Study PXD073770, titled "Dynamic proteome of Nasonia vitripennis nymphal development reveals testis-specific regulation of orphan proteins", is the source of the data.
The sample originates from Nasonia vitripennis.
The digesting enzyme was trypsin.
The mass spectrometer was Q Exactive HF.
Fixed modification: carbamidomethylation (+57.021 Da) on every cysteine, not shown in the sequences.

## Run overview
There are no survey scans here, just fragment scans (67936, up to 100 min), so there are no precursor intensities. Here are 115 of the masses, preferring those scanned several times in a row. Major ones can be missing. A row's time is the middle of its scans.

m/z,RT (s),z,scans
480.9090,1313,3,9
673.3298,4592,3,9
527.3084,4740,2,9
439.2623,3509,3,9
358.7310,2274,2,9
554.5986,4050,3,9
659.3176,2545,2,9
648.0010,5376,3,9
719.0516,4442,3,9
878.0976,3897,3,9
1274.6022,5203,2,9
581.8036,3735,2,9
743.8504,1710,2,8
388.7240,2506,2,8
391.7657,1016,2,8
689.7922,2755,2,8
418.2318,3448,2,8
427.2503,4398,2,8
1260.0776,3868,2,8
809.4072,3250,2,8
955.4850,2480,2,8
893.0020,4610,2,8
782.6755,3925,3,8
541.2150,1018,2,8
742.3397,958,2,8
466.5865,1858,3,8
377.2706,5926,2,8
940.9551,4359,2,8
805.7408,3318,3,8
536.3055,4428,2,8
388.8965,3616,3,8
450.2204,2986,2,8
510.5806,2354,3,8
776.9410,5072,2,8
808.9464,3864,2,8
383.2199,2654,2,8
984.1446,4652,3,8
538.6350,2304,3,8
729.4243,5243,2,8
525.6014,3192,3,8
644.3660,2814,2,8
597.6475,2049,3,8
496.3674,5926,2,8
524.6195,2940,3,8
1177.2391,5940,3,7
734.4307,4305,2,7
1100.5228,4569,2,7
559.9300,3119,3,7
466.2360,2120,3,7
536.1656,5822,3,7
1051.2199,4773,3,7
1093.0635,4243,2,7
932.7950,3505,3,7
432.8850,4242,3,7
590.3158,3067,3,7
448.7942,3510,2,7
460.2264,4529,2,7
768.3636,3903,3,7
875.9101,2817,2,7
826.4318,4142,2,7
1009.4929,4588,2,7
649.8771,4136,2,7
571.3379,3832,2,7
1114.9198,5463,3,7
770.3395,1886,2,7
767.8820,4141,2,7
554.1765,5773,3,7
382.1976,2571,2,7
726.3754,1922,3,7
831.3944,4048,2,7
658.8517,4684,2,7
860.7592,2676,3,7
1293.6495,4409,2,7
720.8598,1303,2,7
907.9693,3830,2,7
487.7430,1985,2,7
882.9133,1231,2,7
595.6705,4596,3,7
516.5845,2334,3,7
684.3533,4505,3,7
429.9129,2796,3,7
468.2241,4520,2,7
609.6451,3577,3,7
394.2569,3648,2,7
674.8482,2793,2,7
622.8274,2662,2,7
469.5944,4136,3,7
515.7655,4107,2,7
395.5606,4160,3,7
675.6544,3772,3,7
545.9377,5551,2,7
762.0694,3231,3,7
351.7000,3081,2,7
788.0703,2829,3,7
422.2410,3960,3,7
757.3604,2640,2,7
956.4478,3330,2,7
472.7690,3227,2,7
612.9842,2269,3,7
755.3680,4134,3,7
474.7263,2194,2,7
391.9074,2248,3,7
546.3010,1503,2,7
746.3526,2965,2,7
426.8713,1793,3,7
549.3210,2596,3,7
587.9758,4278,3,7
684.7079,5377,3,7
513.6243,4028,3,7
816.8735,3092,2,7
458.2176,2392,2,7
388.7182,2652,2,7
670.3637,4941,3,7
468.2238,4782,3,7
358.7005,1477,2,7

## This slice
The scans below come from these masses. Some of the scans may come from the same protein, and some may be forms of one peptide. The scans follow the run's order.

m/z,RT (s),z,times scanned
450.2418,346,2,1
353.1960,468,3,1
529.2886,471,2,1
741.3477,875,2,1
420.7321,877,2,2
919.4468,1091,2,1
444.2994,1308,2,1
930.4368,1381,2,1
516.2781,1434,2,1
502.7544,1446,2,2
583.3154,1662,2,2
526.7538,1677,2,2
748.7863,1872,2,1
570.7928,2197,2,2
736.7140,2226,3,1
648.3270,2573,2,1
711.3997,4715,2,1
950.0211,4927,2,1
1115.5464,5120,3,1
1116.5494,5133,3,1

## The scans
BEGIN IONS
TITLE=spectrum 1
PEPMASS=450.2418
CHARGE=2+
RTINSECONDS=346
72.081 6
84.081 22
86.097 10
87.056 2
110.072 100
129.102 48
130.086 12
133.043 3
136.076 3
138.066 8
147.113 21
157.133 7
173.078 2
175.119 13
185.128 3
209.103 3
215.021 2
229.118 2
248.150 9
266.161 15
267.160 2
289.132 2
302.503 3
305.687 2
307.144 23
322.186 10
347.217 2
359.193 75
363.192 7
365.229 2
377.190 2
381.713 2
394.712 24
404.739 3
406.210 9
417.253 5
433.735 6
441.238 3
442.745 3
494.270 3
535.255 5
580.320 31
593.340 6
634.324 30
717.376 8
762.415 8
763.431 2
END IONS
Interpretation: HKVEVCK
Estimated confidence: confident
From: Obscurin (A0A7M7QAM3)
Fragment ions:
110.072	imm H
129.102	y1-H2O
634.324	y5
307.144	y2
84.081	imm K-NH3
147.113	y1
266.161	b2
130.086	y1-NH3
248.150	b2-H2O
406.210	y3
762.415	y6
593.340	b5
72.081	imm V
535.255	y4
494.270	b4
441.238	prec-H2O^2
133.043	imm C(cam)
381.713	y6^2
289.132	y2-H2O
347.217	b3-H2O
365.229	b3
377.190	b6^2
229.118	VE internal

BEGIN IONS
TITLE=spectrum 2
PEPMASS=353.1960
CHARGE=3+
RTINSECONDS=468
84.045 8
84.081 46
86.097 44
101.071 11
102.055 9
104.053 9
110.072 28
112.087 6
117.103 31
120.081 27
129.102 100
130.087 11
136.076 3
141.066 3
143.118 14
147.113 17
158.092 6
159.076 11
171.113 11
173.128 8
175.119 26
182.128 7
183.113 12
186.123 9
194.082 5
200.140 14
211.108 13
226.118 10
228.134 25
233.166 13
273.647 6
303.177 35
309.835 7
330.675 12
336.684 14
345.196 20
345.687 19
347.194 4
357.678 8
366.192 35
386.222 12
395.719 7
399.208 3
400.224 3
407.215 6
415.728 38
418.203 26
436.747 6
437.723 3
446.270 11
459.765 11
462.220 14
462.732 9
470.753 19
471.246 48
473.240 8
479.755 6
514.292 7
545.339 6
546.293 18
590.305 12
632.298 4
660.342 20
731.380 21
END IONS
Interpretation: VQVANKDGAR
Estimated confidence: confident
From: Obscurin (A0A7M7QAM3)
Fragment ions:
471.246	y9-NH3^2
84.081	imm K-NH3
415.728	y8^2
303.177	y3
366.192	y7^2
175.119	y1
418.203	y4
228.134	b2
731.380	y7
660.342	y6
470.753	y9-H2O^2
200.140	a2
211.108	b2-NH3
330.675	y6^2
101.071	imm Q
357.678	y7-NH3^2
84.045	imm Q-NH3
407.215	y8-NH3^2
479.755	y9^2
158.092	y1-NH3
112.087	imm R-NH3
347.194	prec-H2O^3

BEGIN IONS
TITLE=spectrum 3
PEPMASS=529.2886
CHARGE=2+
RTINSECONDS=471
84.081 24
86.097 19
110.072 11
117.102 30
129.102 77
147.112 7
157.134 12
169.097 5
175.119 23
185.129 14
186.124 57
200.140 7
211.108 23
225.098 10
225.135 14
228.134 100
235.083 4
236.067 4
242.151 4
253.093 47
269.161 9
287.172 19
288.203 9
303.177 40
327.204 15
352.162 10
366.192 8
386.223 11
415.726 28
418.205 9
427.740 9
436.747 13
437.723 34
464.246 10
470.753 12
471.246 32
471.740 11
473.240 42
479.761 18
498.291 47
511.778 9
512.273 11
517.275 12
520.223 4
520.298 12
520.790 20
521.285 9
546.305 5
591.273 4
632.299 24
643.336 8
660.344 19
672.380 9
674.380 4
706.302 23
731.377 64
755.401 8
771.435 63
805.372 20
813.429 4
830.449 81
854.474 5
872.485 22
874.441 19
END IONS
The same neutral mass as scan 2, in a different charge state and at about the same time. Recurring here: that scan's y1, y3, y4, y6, y7, y7^2, y8^2 and y9^2.
Interpretation: VQVANKDGAR
Estimated confidence: confident
From: Obscurin (A0A7M7QAM3)
Fragment ions:
228.134	b2
830.449	y8
731.377	y7
303.177	y3
471.246	y9-NH3^2
415.726	y8^2
84.081	imm K-NH3
175.119	y1
211.108	b2-NH3
660.344	y6
479.761	y9^2
327.204	b3
470.753	y9-H2O^2
512.273	b5
418.205	y4
755.401	b7
366.192	y7^2
200.140	a2
546.305	y5
813.429	y8-NH3

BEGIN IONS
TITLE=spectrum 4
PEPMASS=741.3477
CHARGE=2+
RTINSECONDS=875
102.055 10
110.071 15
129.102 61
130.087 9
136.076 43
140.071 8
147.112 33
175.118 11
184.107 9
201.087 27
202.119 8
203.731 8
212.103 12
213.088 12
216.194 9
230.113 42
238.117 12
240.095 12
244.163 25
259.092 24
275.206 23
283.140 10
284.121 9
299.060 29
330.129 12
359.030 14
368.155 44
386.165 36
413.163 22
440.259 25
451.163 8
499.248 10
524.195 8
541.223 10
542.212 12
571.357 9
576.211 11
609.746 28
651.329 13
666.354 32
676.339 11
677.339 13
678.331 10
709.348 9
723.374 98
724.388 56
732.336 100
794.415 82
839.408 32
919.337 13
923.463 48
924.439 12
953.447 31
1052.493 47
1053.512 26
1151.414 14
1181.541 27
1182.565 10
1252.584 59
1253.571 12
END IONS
Interpretation: QTAEEEAGPEGHVK
Estimated confidence: confident
From: Obscurin (A0A7M7QAM3)
Fragment ions:
732.336	prec-H2O^2
723.374	y7
794.415	y8
129.102	y1-H2O
1252.584	y12
923.463	y9
1052.493	y10
230.113	b2
147.112	y1
666.354	y6
609.746	b12-H2O^2
1181.541	y11
201.087	AE internal
440.259	y4
259.092	EE internal
413.163	b4-NH3
110.071	imm H
542.212	b5-NH3
330.129	AEE internal
213.088	b2-NH3
212.103	b2-H2O
102.055	imm E
541.223	b5-H2O
283.140	b3-H2O
284.121	b3-NH3
130.087	y1-NH3
202.119	a2

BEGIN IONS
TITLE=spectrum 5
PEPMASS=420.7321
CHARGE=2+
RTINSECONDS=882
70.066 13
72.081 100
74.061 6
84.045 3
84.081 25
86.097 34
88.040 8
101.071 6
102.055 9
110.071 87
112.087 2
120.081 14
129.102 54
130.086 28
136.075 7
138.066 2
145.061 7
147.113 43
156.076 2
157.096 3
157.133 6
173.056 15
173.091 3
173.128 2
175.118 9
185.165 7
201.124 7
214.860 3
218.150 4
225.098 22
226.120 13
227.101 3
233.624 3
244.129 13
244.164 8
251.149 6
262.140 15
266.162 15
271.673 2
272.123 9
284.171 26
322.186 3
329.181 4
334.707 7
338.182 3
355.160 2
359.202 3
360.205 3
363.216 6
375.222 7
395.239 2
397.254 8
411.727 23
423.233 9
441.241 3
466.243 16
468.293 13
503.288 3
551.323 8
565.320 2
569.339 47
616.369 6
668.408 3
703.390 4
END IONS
Interpretation: HSLQIDK
Estimated confidence: fairly confident
From: Obscurin (A0A7M7QAM3)
Fragment ions:
110.071	imm H
129.102	y1-H2O
147.113	y1
86.097	imm L/I
130.086	y1-NH3
84.081	imm K-NH3
411.727	prec-H2O^2
225.098	b2
466.243	b4
262.140	y2
244.129	y2-H2O
88.040	imm D
375.222	y3
616.369	y5
101.071	imm Q
703.390	y6
329.181	SLQ internal
84.045	imm Q-NH3
338.182	b3
233.624	b4^2
503.288	y4
Probable co-eluting peptide: DGVTAIHK, charge 2, m/z 420.73; its peaks: b2 173.056, b3 272.123, y2 284.171, y3 397.254, y4 468.293, y5 569.339, y6 668.408

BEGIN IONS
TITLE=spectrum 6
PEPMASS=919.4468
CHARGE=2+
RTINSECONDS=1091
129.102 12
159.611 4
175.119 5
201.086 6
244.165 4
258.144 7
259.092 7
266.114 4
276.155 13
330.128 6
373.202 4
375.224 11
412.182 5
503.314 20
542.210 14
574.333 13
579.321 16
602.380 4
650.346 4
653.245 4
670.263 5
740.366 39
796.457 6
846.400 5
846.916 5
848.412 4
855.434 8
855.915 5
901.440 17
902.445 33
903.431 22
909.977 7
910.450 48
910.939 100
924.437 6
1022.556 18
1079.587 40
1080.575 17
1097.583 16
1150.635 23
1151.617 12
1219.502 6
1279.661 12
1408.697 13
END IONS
Against scan 4, this peptide measures about 356.20 Da heavier. Shifted by that mass: that scan's y1 to 503.314 (y4 here), y4 to 796.457 (y7 here), y6 to 1022.556 (y9 here), y7 to 1079.587 (y10 here), y8 to 1150.635 (y11 here).
Interpretation: QTAEEEAGPEGHVKVEK
Estimated confidence: confident
From: Obscurin (A0A7M7QAM3)
Fragment ions:
910.939	prec-NH3^2
910.450	prec-H2O^2
1079.587	y10
1150.635	y11
503.314	y4
1022.556	y9
542.210	b5-NH3
1408.697	y13
276.155	y2
129.102	y1-H2O
1279.661	y12
375.224	y3
855.434	y16^2
259.092	EE internal
258.144	y2-H2O
330.128	AEE internal
796.457	y7
201.086	AE internal
1219.502	b12-NH3
846.400	b16^2
412.182	b4-H2O
670.263	b6-H2O
846.916	y16-NH3^2
602.380	y5

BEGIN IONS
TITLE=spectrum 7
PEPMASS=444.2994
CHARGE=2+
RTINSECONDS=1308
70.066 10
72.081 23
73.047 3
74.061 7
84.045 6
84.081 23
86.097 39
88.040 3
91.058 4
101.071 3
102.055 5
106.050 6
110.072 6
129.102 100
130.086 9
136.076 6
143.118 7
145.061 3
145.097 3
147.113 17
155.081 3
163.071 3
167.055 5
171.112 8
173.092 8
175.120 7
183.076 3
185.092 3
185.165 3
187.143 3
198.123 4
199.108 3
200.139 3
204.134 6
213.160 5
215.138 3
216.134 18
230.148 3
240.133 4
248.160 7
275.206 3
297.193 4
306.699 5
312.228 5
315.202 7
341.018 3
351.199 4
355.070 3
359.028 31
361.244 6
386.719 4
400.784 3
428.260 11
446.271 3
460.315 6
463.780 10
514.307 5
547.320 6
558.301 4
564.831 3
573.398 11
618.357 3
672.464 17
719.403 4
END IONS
Interpretation: SKVIVLTK
Estimated confidence: confident
From: Obscurin (A0A7M7QAM3)
Fragment ions:
129.102	y1-H2O
86.097	imm L/I
72.081	imm V
84.081	imm K-NH3
216.134	b2
672.464	y6
147.113	y1
573.398	y5
130.086	y1-NH3
248.160	y2
315.202	b3
74.061	imm T
361.244	y3
460.315	y4
312.228	VIV internal
198.123	b2-H2O
297.193	b3-H2O
400.784	y7^2
230.148	y2-H2O
199.108	b2-NH3

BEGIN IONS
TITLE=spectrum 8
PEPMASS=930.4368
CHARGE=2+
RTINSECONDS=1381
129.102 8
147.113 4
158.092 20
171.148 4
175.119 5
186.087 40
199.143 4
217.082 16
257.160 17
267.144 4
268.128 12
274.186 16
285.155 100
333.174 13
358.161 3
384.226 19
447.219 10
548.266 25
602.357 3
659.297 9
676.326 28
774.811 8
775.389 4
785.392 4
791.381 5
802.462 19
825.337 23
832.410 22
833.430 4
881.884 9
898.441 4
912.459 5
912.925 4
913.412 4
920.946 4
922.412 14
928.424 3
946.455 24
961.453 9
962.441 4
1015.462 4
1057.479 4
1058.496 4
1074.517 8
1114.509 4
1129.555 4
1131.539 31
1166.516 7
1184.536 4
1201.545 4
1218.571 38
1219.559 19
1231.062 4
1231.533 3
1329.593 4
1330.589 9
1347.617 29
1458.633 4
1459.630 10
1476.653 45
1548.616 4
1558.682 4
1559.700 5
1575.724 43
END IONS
Interpretation: NAVVEESGQNGVQTNGEK
Estimated confidence: confident
From: Obscurin (A0A7M7QAM3)
Fragment ions:
285.155	b3
1476.653	y14
1575.724	y15
186.087	b2
1218.571	y12
1131.539	y11
1347.617	y13
676.326	y6
548.266	y5
946.455	y9
832.410	y8
158.092	a2
384.226	b4
257.160	a3
217.082	ES internal
333.174	y3
268.128	b3-NH3
447.219	y4
1459.630	y14-NH3
1330.589	y13-NH3
659.297	y6-NH3
129.102	y1-H2O
1074.517	y10
267.144	b3-H2O
1329.593	y13-H2O
1458.633	y14-H2O
1057.479	y10-NH3
199.143	VV internal
775.389	y7
1201.545	y12-NH3
1558.682	y15-NH3
147.113	y1
1114.509	y11-NH3
171.148	VV-CO internal
358.161	VEE internal

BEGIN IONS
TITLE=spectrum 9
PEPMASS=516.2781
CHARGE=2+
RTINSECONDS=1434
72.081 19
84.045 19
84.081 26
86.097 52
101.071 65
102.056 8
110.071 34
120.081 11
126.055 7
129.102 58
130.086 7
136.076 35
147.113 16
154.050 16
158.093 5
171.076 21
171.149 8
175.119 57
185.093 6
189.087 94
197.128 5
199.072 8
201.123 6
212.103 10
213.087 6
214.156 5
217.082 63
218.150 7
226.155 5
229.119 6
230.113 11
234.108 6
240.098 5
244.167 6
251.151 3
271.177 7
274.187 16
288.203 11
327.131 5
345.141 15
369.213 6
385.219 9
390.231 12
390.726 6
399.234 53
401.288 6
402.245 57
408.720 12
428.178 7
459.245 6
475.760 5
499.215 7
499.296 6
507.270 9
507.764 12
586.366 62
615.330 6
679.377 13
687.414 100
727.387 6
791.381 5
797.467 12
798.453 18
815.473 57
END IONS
Interpretation: SEQTAIQVR
Estimated confidence: confident
From: Obscurin (A0A7M7QAM3)
Fragment ions:
687.414	y6
189.087	a2
101.071	imm Q
217.082	b2
586.366	y5
815.473	y7
175.119	y1
402.245	y3
399.234	y7-H2O^2
86.097	imm L/I
84.045	imm E-H2O
72.081	imm V
798.453	y7-NH3
274.187	y2
345.141	b3
797.467	y7-H2O
507.764	prec-NH3^2
230.113	QT internal
212.103	QT-H2O internal
385.219	y3-NH3
507.270	prec-H2O^2
102.056	imm E
199.072	b2-H2O
428.178	b4-H2O
499.215	b5-H2O
158.093	y1-NH3
327.131	b3-H2O

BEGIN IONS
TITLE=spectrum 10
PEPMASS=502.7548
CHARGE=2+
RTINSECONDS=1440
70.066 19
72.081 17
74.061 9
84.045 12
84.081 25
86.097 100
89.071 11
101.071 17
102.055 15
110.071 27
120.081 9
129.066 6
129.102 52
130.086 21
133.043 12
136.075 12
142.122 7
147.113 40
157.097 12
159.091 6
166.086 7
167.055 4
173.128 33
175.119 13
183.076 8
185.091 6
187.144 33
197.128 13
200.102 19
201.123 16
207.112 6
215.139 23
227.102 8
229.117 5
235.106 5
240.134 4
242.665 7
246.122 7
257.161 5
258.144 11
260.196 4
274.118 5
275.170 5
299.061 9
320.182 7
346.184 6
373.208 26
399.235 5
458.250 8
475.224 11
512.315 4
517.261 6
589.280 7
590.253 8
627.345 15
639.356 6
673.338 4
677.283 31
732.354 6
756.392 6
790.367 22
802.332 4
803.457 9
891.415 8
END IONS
Interpretation: ITISDEGNR
Estimated confidence: confident
From: Obscurin (A0A7M7QAM3)
Fragment ions:
86.097	imm L/I
187.144	a2
677.283	y6
215.139	b2
790.367	y7
102.055	imm E
197.128	b2-H2O
175.119	y1
84.045	imm E-H2O
475.224	y4
74.061	imm T
590.253	y5
891.415	y8
346.184	y3

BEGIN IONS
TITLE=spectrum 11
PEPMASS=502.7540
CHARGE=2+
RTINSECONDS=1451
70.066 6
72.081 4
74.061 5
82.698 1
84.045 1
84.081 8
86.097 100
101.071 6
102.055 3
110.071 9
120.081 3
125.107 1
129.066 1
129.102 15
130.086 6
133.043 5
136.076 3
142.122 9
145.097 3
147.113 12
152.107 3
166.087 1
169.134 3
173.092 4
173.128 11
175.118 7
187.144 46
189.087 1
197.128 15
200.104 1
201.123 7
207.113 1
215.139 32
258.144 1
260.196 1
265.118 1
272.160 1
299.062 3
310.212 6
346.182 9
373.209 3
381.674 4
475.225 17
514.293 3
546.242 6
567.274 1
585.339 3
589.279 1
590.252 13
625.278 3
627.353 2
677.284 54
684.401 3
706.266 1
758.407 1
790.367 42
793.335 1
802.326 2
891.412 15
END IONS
Same precursor as scan 10 and at about the same time. The peaks in common include scan 10's b2, y1, y3, y4, y5, y6, y7 and y8.
Interpretation: ITISDEGNR
Estimated confidence: confident
From: Obscurin (A0A7M7QAM3)
Fragment ions:
86.097	imm L/I
677.284	y6
187.144	a2
790.367	y7
215.139	b2
475.225	y4
197.128	b2-H2O
891.412	y8
590.252	y5
173.128	IS-CO internal
346.182	y3
175.118	y1
201.123	IS internal
310.212	b3-H2O
74.061	imm T
102.055	imm E
84.045	imm E-H2O

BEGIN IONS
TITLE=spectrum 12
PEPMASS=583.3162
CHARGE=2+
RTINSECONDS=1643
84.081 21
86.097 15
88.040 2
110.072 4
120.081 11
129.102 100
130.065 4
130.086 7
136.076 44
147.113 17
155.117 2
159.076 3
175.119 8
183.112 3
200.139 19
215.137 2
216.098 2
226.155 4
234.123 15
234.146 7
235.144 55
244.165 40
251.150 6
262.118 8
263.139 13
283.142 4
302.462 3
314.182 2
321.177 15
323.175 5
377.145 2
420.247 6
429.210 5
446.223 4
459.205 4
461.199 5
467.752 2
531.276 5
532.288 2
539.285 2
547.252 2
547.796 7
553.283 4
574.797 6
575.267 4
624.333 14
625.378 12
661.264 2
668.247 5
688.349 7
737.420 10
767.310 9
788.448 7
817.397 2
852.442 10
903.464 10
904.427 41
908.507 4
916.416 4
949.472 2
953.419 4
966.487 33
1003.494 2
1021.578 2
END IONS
Interpretation: AKNDLGFVSSK
Estimated confidence: confident
From: Obscurin (A0A7M7QAM3)
Fragment ions:
129.102	y1-H2O
966.487	y9
84.081	imm K-NH3
200.139	b2
147.113	y1
86.097	imm L/I
321.177	y3
624.333	y6
263.139	b5-NH3^2
120.081	imm F
852.442	y8
737.420	y7
547.796	y10^2
130.086	y1-NH3
234.146	y2
420.247	y4
574.797	prec-NH3^2
429.210	b4
183.112	b2-NH3
88.040	imm D
949.472	y9-NH3
314.182	b3
539.285	y10-NH3^2
Probable co-eluting peptide: YVSEIESDPK, charge 2, m/z 583.78; its peaks: y2 244.165, y4 446.223, y5 575.267, y6 688.349, y7 817.397, y8 904.427, y9 1003.494

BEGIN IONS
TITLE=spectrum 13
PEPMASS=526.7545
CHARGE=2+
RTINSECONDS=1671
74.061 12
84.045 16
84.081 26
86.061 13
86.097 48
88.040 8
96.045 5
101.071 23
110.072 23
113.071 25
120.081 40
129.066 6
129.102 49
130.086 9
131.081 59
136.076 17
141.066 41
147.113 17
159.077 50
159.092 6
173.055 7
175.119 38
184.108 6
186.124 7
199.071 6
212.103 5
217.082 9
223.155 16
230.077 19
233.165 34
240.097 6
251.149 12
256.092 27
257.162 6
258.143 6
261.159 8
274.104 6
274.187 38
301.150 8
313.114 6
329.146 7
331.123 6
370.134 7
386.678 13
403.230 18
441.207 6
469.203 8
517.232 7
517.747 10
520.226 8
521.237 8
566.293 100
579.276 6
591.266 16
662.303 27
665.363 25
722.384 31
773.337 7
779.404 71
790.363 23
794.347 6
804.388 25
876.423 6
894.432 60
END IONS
Interpretation: GTDGGVYEVR
Estimated confidence: confident
From: Obscurin (A0A7M7QAM3)
Fragment ions:
566.293	y4
779.404	y7
894.432	y8
131.081	a2
159.077	b2
141.066	b2-H2O
274.187	y2
175.119	y1
722.384	y6
256.092	b3-H2O
665.363	y5
230.077	DGG internal
403.230	y3
136.076	imm Y
84.045	imm E-H2O
74.061	imm T
517.747	prec-H2O^2
217.082	TD internal
469.203	b6-H2O
88.040	imm D
173.055	DG internal
329.146	DGGV internal
370.134	b5-H2O
257.162	y2-NH3
313.114	b4-H2O
876.423	y8-H2O
331.123	b4
199.071	TD-H2O internal
274.104	b3
Probable co-eluting peptide: FLQAANACR, charge 2, m/z 525.76; its peaks: b2 261.159, y4 520.226, y5 591.266, y6 662.303, y7 790.363

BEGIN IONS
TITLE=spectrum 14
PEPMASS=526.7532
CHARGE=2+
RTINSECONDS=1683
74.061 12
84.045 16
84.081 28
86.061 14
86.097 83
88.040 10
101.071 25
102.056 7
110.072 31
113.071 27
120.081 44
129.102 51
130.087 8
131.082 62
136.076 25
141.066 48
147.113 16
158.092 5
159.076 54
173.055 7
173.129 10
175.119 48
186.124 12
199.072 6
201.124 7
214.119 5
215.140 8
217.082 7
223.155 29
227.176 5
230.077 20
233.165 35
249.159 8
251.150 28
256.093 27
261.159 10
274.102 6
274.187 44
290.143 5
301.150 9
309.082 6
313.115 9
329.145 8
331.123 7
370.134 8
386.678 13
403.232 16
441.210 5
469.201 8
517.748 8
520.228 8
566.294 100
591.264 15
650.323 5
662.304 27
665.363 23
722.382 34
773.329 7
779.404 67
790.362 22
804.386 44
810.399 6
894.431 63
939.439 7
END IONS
Same precursor as scan 13 and at about the same time. Shared peaks include scan 13's y1, y2, y3, y4, y5, y6, y7 and y8.
Interpretation: GTDGGVYEVR
Estimated confidence: confident
From: Obscurin (A0A7M7QAM3)
Fragment ions:
566.294	y4
779.404	y7
894.431	y8
131.082	a2
159.076	b2
141.066	b2-H2O
175.119	y1
274.187	y2
722.382	y6
256.093	b3-H2O
136.076	imm Y
665.363	y5
230.077	DGG internal
84.045	imm E-H2O
403.232	y3
74.061	imm T
88.040	imm D
313.115	b4-H2O
370.134	b5-H2O
329.145	DGGV internal
517.748	prec-H2O^2
469.201	b6-H2O
217.082	TD internal
173.055	DG internal
102.056	imm E
331.123	b4
274.102	b3
199.072	TD-H2O internal
214.119	GGV internal
158.092	y1-NH3
Probable co-eluting peptide: FLQAANACR, charge 2, m/z 525.76; its peaks: b2 261.159, y4 520.228, y5 591.264, y6 662.304, y7 790.362

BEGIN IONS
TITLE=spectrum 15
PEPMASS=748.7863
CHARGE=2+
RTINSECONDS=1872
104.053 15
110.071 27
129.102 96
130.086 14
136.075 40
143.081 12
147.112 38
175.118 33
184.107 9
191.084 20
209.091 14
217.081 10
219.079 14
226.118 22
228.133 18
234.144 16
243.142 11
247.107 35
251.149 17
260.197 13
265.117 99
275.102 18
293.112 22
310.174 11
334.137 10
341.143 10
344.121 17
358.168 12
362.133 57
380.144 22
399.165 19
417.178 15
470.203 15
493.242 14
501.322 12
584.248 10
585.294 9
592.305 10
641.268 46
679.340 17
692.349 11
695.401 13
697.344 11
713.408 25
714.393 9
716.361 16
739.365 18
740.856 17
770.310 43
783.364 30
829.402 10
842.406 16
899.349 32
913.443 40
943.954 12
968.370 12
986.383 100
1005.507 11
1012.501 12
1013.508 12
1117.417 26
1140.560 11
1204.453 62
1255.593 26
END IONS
Interpretation: EYSMSEEGNCYK
Estimated confidence: confident
From: Obscurin (A0A7M7QAM3)
Fragment ions:
986.383	y8
265.117	a2
129.102	y1-H2O
1204.453	y10
362.133	b3-H2O
641.268	y5
770.310	y6
136.075	imm Y
147.112	y1
899.349	y7
1117.417	y9
380.144	b3
293.112	b2
191.084	SM-CO internal
275.102	b2-H2O
470.203	y3
104.053	imm M
130.086	y1-NH3
219.079	SM internal
968.370	y8-H2O
310.174	y2
584.248	y4
217.081	SE internal

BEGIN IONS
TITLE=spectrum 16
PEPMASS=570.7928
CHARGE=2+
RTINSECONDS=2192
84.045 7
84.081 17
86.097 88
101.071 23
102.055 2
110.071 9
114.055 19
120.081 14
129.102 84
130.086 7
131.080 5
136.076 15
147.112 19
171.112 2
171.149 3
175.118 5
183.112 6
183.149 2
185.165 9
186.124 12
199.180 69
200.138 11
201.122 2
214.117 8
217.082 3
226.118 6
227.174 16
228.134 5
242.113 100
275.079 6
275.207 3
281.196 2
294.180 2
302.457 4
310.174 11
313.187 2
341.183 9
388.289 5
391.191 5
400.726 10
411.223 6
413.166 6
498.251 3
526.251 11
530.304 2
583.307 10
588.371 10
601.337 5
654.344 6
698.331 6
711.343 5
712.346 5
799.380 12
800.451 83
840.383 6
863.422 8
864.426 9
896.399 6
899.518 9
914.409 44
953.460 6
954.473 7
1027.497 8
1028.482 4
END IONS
Interpretation: LLDTDTATYK
Estimated confidence: confident
From: Obscurin (A0A7M7QAM3)
Fragment ions:
86.097	imm L/I
129.102	y1-H2O
199.180	a2
914.409	y8
147.112	y1
84.081	imm K-NH3
227.174	b2
136.076	imm Y
799.380	y7
310.174	y2
583.307	y5
1027.497	y9
130.086	y1-NH3
411.223	y3
896.399	y8-H2O
698.331	y6
712.346	b7-H2O
391.191	y7-H2O^2

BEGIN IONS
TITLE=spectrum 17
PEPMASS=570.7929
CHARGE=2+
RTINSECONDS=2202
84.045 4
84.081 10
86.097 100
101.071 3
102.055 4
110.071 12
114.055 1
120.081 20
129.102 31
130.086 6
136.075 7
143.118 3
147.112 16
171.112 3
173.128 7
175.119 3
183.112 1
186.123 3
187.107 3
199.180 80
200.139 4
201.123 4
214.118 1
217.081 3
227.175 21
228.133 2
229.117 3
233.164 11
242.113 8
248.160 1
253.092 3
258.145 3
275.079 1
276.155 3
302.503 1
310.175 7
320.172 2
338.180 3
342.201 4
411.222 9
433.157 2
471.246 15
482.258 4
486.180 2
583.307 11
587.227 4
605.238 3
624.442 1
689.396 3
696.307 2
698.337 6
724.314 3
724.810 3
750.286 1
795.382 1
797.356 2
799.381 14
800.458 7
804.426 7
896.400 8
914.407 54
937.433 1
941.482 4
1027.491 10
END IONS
The same precursor as scan 16 and at about the same time. Shared peaks include that scan's y1, y2, y3, y5, y6, y7, y8 and y9.
Interpretation: LLDTDTATYK
Estimated confidence: confident
From: Obscurin (A0A7M7QAM3)
Fragment ions:
86.097	imm L/I
199.180	a2
914.407	y8
129.102	y1-H2O
227.175	b2
147.112	y1
799.381	y7
583.307	y5
84.081	imm K-NH3
1027.491	y9
411.222	y3
896.400	y8-H2O
310.175	y2
136.075	imm Y
130.086	y1-NH3
698.337	y6
342.201	b3
201.123	LD-CO internal
482.258	y4
217.081	DT internal
229.117	LD internal
433.157	DTDT internal

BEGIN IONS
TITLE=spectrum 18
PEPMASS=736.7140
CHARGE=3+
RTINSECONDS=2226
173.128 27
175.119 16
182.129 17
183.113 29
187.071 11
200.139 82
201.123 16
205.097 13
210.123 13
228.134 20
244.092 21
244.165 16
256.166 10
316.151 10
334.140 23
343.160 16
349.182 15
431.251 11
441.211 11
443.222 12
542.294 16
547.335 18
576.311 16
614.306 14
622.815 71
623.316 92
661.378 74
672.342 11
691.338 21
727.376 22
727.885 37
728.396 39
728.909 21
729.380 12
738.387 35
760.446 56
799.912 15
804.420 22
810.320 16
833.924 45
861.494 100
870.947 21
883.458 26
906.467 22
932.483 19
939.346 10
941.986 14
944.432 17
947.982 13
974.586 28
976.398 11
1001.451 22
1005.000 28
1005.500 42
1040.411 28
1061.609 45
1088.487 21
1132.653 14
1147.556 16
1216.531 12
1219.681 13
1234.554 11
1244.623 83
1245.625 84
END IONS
Interpretation: AKNEVGESSSSASLTVNFRPK
Estimated confidence: confident
From: Obscurin (A0A7M7QAM3)
Fragment ions:
861.494	y7
200.139	b2
661.378	y5
760.446	y6
1061.609	y9
833.924	y16^2
1005.500	y19^2 iso1
183.113	b2-NH3
974.586	y8
1005.000	y19^2
883.458	y17^2
547.335	y4
182.129	b2-H2O
244.165	y2
542.294	b5
343.160	NEV internal
1132.653	y10
1219.681	y11
947.982	y18^2
443.222	b4
1234.554	b13
431.251	y7^2
Probable co-eluting peptide: QVPSQQLDNISSR, charge 2, m/z 736.38; its peaks: y1 175.119, b2 228.134, y3 349.182, y5 576.311, y6 691.338, y7 804.420, y8 932.483, y11 1244.623

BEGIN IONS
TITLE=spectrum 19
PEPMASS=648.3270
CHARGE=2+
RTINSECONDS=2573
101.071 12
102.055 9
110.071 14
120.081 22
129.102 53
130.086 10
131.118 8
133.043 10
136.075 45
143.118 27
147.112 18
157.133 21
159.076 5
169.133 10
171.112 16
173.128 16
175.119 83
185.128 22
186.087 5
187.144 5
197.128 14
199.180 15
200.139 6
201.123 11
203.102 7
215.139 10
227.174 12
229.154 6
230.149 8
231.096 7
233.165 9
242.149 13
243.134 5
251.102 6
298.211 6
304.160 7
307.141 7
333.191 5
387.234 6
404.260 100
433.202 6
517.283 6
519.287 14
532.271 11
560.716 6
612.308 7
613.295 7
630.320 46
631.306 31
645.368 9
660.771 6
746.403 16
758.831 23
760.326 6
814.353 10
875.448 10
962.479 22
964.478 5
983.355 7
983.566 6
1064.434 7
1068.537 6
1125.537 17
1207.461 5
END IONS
Interpretation: AVYSETIVEER
Estimated confidence: confident
From: Obscurin (A0A7M7QAM3)
Fragment ions:
175.119	y1
136.075	imm Y
143.118	a2
962.479	y8
1125.537	y9
171.112	b2
746.403	y6
532.271	y4
875.448	y7
102.055	imm E
304.160	y2
433.202	y3

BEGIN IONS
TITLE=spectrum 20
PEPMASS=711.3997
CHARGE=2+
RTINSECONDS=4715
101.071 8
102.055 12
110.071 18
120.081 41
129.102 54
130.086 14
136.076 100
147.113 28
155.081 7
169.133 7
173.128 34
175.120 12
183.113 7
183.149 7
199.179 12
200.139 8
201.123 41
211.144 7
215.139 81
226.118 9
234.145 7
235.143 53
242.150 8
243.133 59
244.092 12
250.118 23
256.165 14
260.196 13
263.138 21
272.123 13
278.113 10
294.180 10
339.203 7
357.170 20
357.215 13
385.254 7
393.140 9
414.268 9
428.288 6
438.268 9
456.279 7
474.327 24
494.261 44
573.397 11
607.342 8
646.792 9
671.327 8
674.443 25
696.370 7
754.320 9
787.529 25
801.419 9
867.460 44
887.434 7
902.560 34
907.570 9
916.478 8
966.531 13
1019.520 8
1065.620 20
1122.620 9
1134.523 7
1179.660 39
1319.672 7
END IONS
Interpretation: LENYDLTVTLLK
Estimated confidence: confident
From: Obscurin (A0A7M7QAM3)
Fragment ions:
136.076	imm Y
215.139	a2
243.133	b2
129.102	y1-H2O
201.123	TV internal
1179.660	y10
173.128	TV-CO internal
902.560	y8
147.113	y1
787.529	y7
674.443	y6
474.327	y4
250.118	NY-CO internal
1065.620	y9
130.086	y1-NH3
260.196	y2
102.055	imm E
244.092	EN internal
573.397	y5
278.113	NY internal
393.140	NYD internal
183.113	TV-H2O internal

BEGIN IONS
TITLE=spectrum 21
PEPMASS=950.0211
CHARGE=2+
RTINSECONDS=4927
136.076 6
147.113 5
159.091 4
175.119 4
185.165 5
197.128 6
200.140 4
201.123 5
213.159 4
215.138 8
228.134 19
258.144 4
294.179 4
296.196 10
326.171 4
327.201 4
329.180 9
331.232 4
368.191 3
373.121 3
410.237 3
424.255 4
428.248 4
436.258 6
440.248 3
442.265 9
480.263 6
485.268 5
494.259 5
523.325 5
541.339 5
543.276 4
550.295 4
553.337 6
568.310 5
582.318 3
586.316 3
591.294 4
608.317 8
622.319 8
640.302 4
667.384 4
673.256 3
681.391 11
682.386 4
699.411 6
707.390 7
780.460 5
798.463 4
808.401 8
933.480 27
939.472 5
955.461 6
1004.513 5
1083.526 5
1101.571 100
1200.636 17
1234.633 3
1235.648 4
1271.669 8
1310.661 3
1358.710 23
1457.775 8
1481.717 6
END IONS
Interpretation: LTVQVSAVPAPEVQWFK
Estimated confidence: confident
From: Obscurin (A0A7M7QAM3)
Fragment ions:
1101.571	y9
933.480	y7
1358.710	y12
228.134	VQ internal
1200.636	y10
681.391	b7-H2O
296.196	b3-H2O
442.265	b4
329.180	TVQ internal
1271.669	y11
215.138	b2
1457.775	y13
608.317	y4
622.319	PAPEVQ internal
707.390	y5
197.128	b2-H2O
699.411	b7
480.263	y3
541.339	b5
1004.513	y8
494.259	PAPEV internal
201.123	TV internal
147.113	y1
523.325	b5-H2O
780.460	b8-H2O
200.140	VQ-CO internal
591.294	y4-NH3
294.179	y2
258.144	VSA internal
326.171	PEV internal
424.255	b4-H2O
428.248	TVQV internal
327.201	VQV internal
159.091	imm W
798.463	b8
682.386	b7-NH3

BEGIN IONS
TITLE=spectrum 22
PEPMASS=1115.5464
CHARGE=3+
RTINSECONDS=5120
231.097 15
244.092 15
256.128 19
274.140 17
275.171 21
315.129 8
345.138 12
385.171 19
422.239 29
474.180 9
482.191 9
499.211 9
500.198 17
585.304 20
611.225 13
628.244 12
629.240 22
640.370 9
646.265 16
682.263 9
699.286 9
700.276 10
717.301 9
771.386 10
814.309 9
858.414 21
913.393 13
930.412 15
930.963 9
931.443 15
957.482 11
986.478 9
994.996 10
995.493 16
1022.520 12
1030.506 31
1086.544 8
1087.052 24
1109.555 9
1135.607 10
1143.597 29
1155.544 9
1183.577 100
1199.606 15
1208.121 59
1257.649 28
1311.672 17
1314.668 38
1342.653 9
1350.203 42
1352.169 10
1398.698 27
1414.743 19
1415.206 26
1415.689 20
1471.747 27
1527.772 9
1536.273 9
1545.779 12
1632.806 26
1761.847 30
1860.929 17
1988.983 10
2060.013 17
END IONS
Interpretation: TATENEANVELLAQVESFSKPEVSWYFAGK
Estimated confidence: confident
From: Obscurin (A0A7M7QAM3)
Fragment ions:
1183.577	y10
1208.121	y21^2
1350.203	y24^2
1314.668	y23^2
1030.506	y18^2
1761.847	y15
1143.597	y20^2
422.239	y4
1257.649	y22^2
1471.747	y26^2
1398.698	y12
1632.806	y14
1087.052	y19^2
629.240	b6-NH3
858.414	y7
275.171	y3
585.304	y5
256.128	b3-H2O
385.171	b4-H2O
2060.013	y18
1860.929	y16
1311.672	y11
500.198	b5-NH3
274.140	b3
646.265	b6
995.493	y17^2 iso1
930.412	b9
244.092	EN internal
231.097	TE internal
1199.606	y21-NH3^2
913.393	b9-NH3
1545.779	y13
345.138	TEN internal
957.482	y8
1988.983	y17
700.276	b7-NH3
771.386	y6
994.996	y17^2
499.211	b5-H2O
986.478	y17-NH3^2
1527.772	y13-H2O
1536.273	y27^2
930.963	y16^2
474.180	TENE internal
814.309	b8-NH3
717.301	b7
699.286	b7-H2O
1109.555	prec-H2O^3
315.129	NEA internal
1086.544	y9

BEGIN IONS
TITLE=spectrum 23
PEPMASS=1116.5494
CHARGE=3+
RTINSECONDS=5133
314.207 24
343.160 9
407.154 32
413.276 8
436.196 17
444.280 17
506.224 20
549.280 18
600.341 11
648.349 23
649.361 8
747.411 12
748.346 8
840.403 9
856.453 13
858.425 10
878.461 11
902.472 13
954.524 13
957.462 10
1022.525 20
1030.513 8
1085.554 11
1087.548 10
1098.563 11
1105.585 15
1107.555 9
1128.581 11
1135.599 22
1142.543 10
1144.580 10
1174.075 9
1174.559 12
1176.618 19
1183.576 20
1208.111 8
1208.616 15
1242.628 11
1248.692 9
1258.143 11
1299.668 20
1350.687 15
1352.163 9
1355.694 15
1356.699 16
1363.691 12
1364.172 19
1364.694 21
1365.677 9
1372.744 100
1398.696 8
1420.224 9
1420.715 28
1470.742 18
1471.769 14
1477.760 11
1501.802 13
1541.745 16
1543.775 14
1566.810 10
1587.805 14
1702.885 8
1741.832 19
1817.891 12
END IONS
Interpretation: TATENEAN[+0.9840]VELLAQVESFSKPEVSWYFAGK at M+2
Estimated confidence: doubtful
Runners-up: TATENEANVELLAQ[+0.9840]VESFSKPEVSWYFAGK at M+2, doubtful; TATENEANVELLAQVESFSKPEVSWYFAGK at M+3, doubtful
A deamidated peptide is hard to tell from a heavier isotope of the unmodified one.
From: Obscurin (A0A7M7QAM3), if the peptide is right
Fragment ions for the first candidate:
1183.576	y10
1208.616	y21^2 iso1
1350.687	y24^2
858.425	y7
840.403	y7-H2O
1398.696	y12
1208.111	y21^2
1030.513	y18^2

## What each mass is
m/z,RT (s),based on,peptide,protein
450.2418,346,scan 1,HKVEVCK,Obscurin (A0A7M7QAM3)
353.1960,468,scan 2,VQVANKDGAR,Obscurin (A0A7M7QAM3)
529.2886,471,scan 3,VQVANKDGAR,Obscurin (A0A7M7QAM3)
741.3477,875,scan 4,QTAEEEAGPEGHVK,Obscurin (A0A7M7QAM3)
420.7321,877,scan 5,HSLQIDK,Obscurin (A0A7M7QAM3)
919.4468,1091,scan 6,QTAEEEAGPEGHVKVEK,Obscurin (A0A7M7QAM3)
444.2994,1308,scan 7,SKVIVLTK,Obscurin (A0A7M7QAM3)
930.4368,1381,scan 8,NAVVEESGQNGVQTNGEK,Obscurin (A0A7M7QAM3)
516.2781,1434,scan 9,SEQTAIQVR,Obscurin (A0A7M7QAM3)
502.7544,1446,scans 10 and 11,ITISDEGNR,Obscurin (A0A7M7QAM3)
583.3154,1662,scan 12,AKNDLGFVSSK,Obscurin (A0A7M7QAM3)
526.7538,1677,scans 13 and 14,GTDGGVYEVR,Obscurin (A0A7M7QAM3)
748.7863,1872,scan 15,EYSMSEEGNCYK,Obscurin (A0A7M7QAM3)
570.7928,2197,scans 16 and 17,LLDTDTATYK,Obscurin (A0A7M7QAM3)
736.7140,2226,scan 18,AKNEVGESSSSASLTVNFRPK,Obscurin (A0A7M7QAM3)
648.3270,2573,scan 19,AVYSETIVEER,Obscurin (A0A7M7QAM3)
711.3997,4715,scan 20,LENYDLTVTLLK,Obscurin (A0A7M7QAM3)
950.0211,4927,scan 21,LTVQVSAVPAPEVQWFK,Obscurin (A0A7M7QAM3)
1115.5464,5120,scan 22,TATENEANVELLAQVESFSKPEVSWYFAGK,Obscurin (A0A7M7QAM3)
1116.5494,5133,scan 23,TATENEAN[+0.9840]VELLAQVESFSKPEVSWYFAGK at M+2 (only a guess),"Obscurin (A0A7M7QAM3), if the peptide is right"

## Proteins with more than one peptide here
- Scans 1, 2, 3, 4, 5, 6, 7, 8, 9, 10, 11, 12, 13, 14, 15, 16, 17, 18, 19, 20, 21 and 22: 18 peptides of Obscurin (A0A7M7QAM3). These scans cover residues 2631-2675, 2688-2717, 2725-2736, 2754-2774, 2792-2808, 2828-2868, 2889-2912, 3077-3087 and 3100-3117 of its 5796 residues. Scan 23 may belong here too.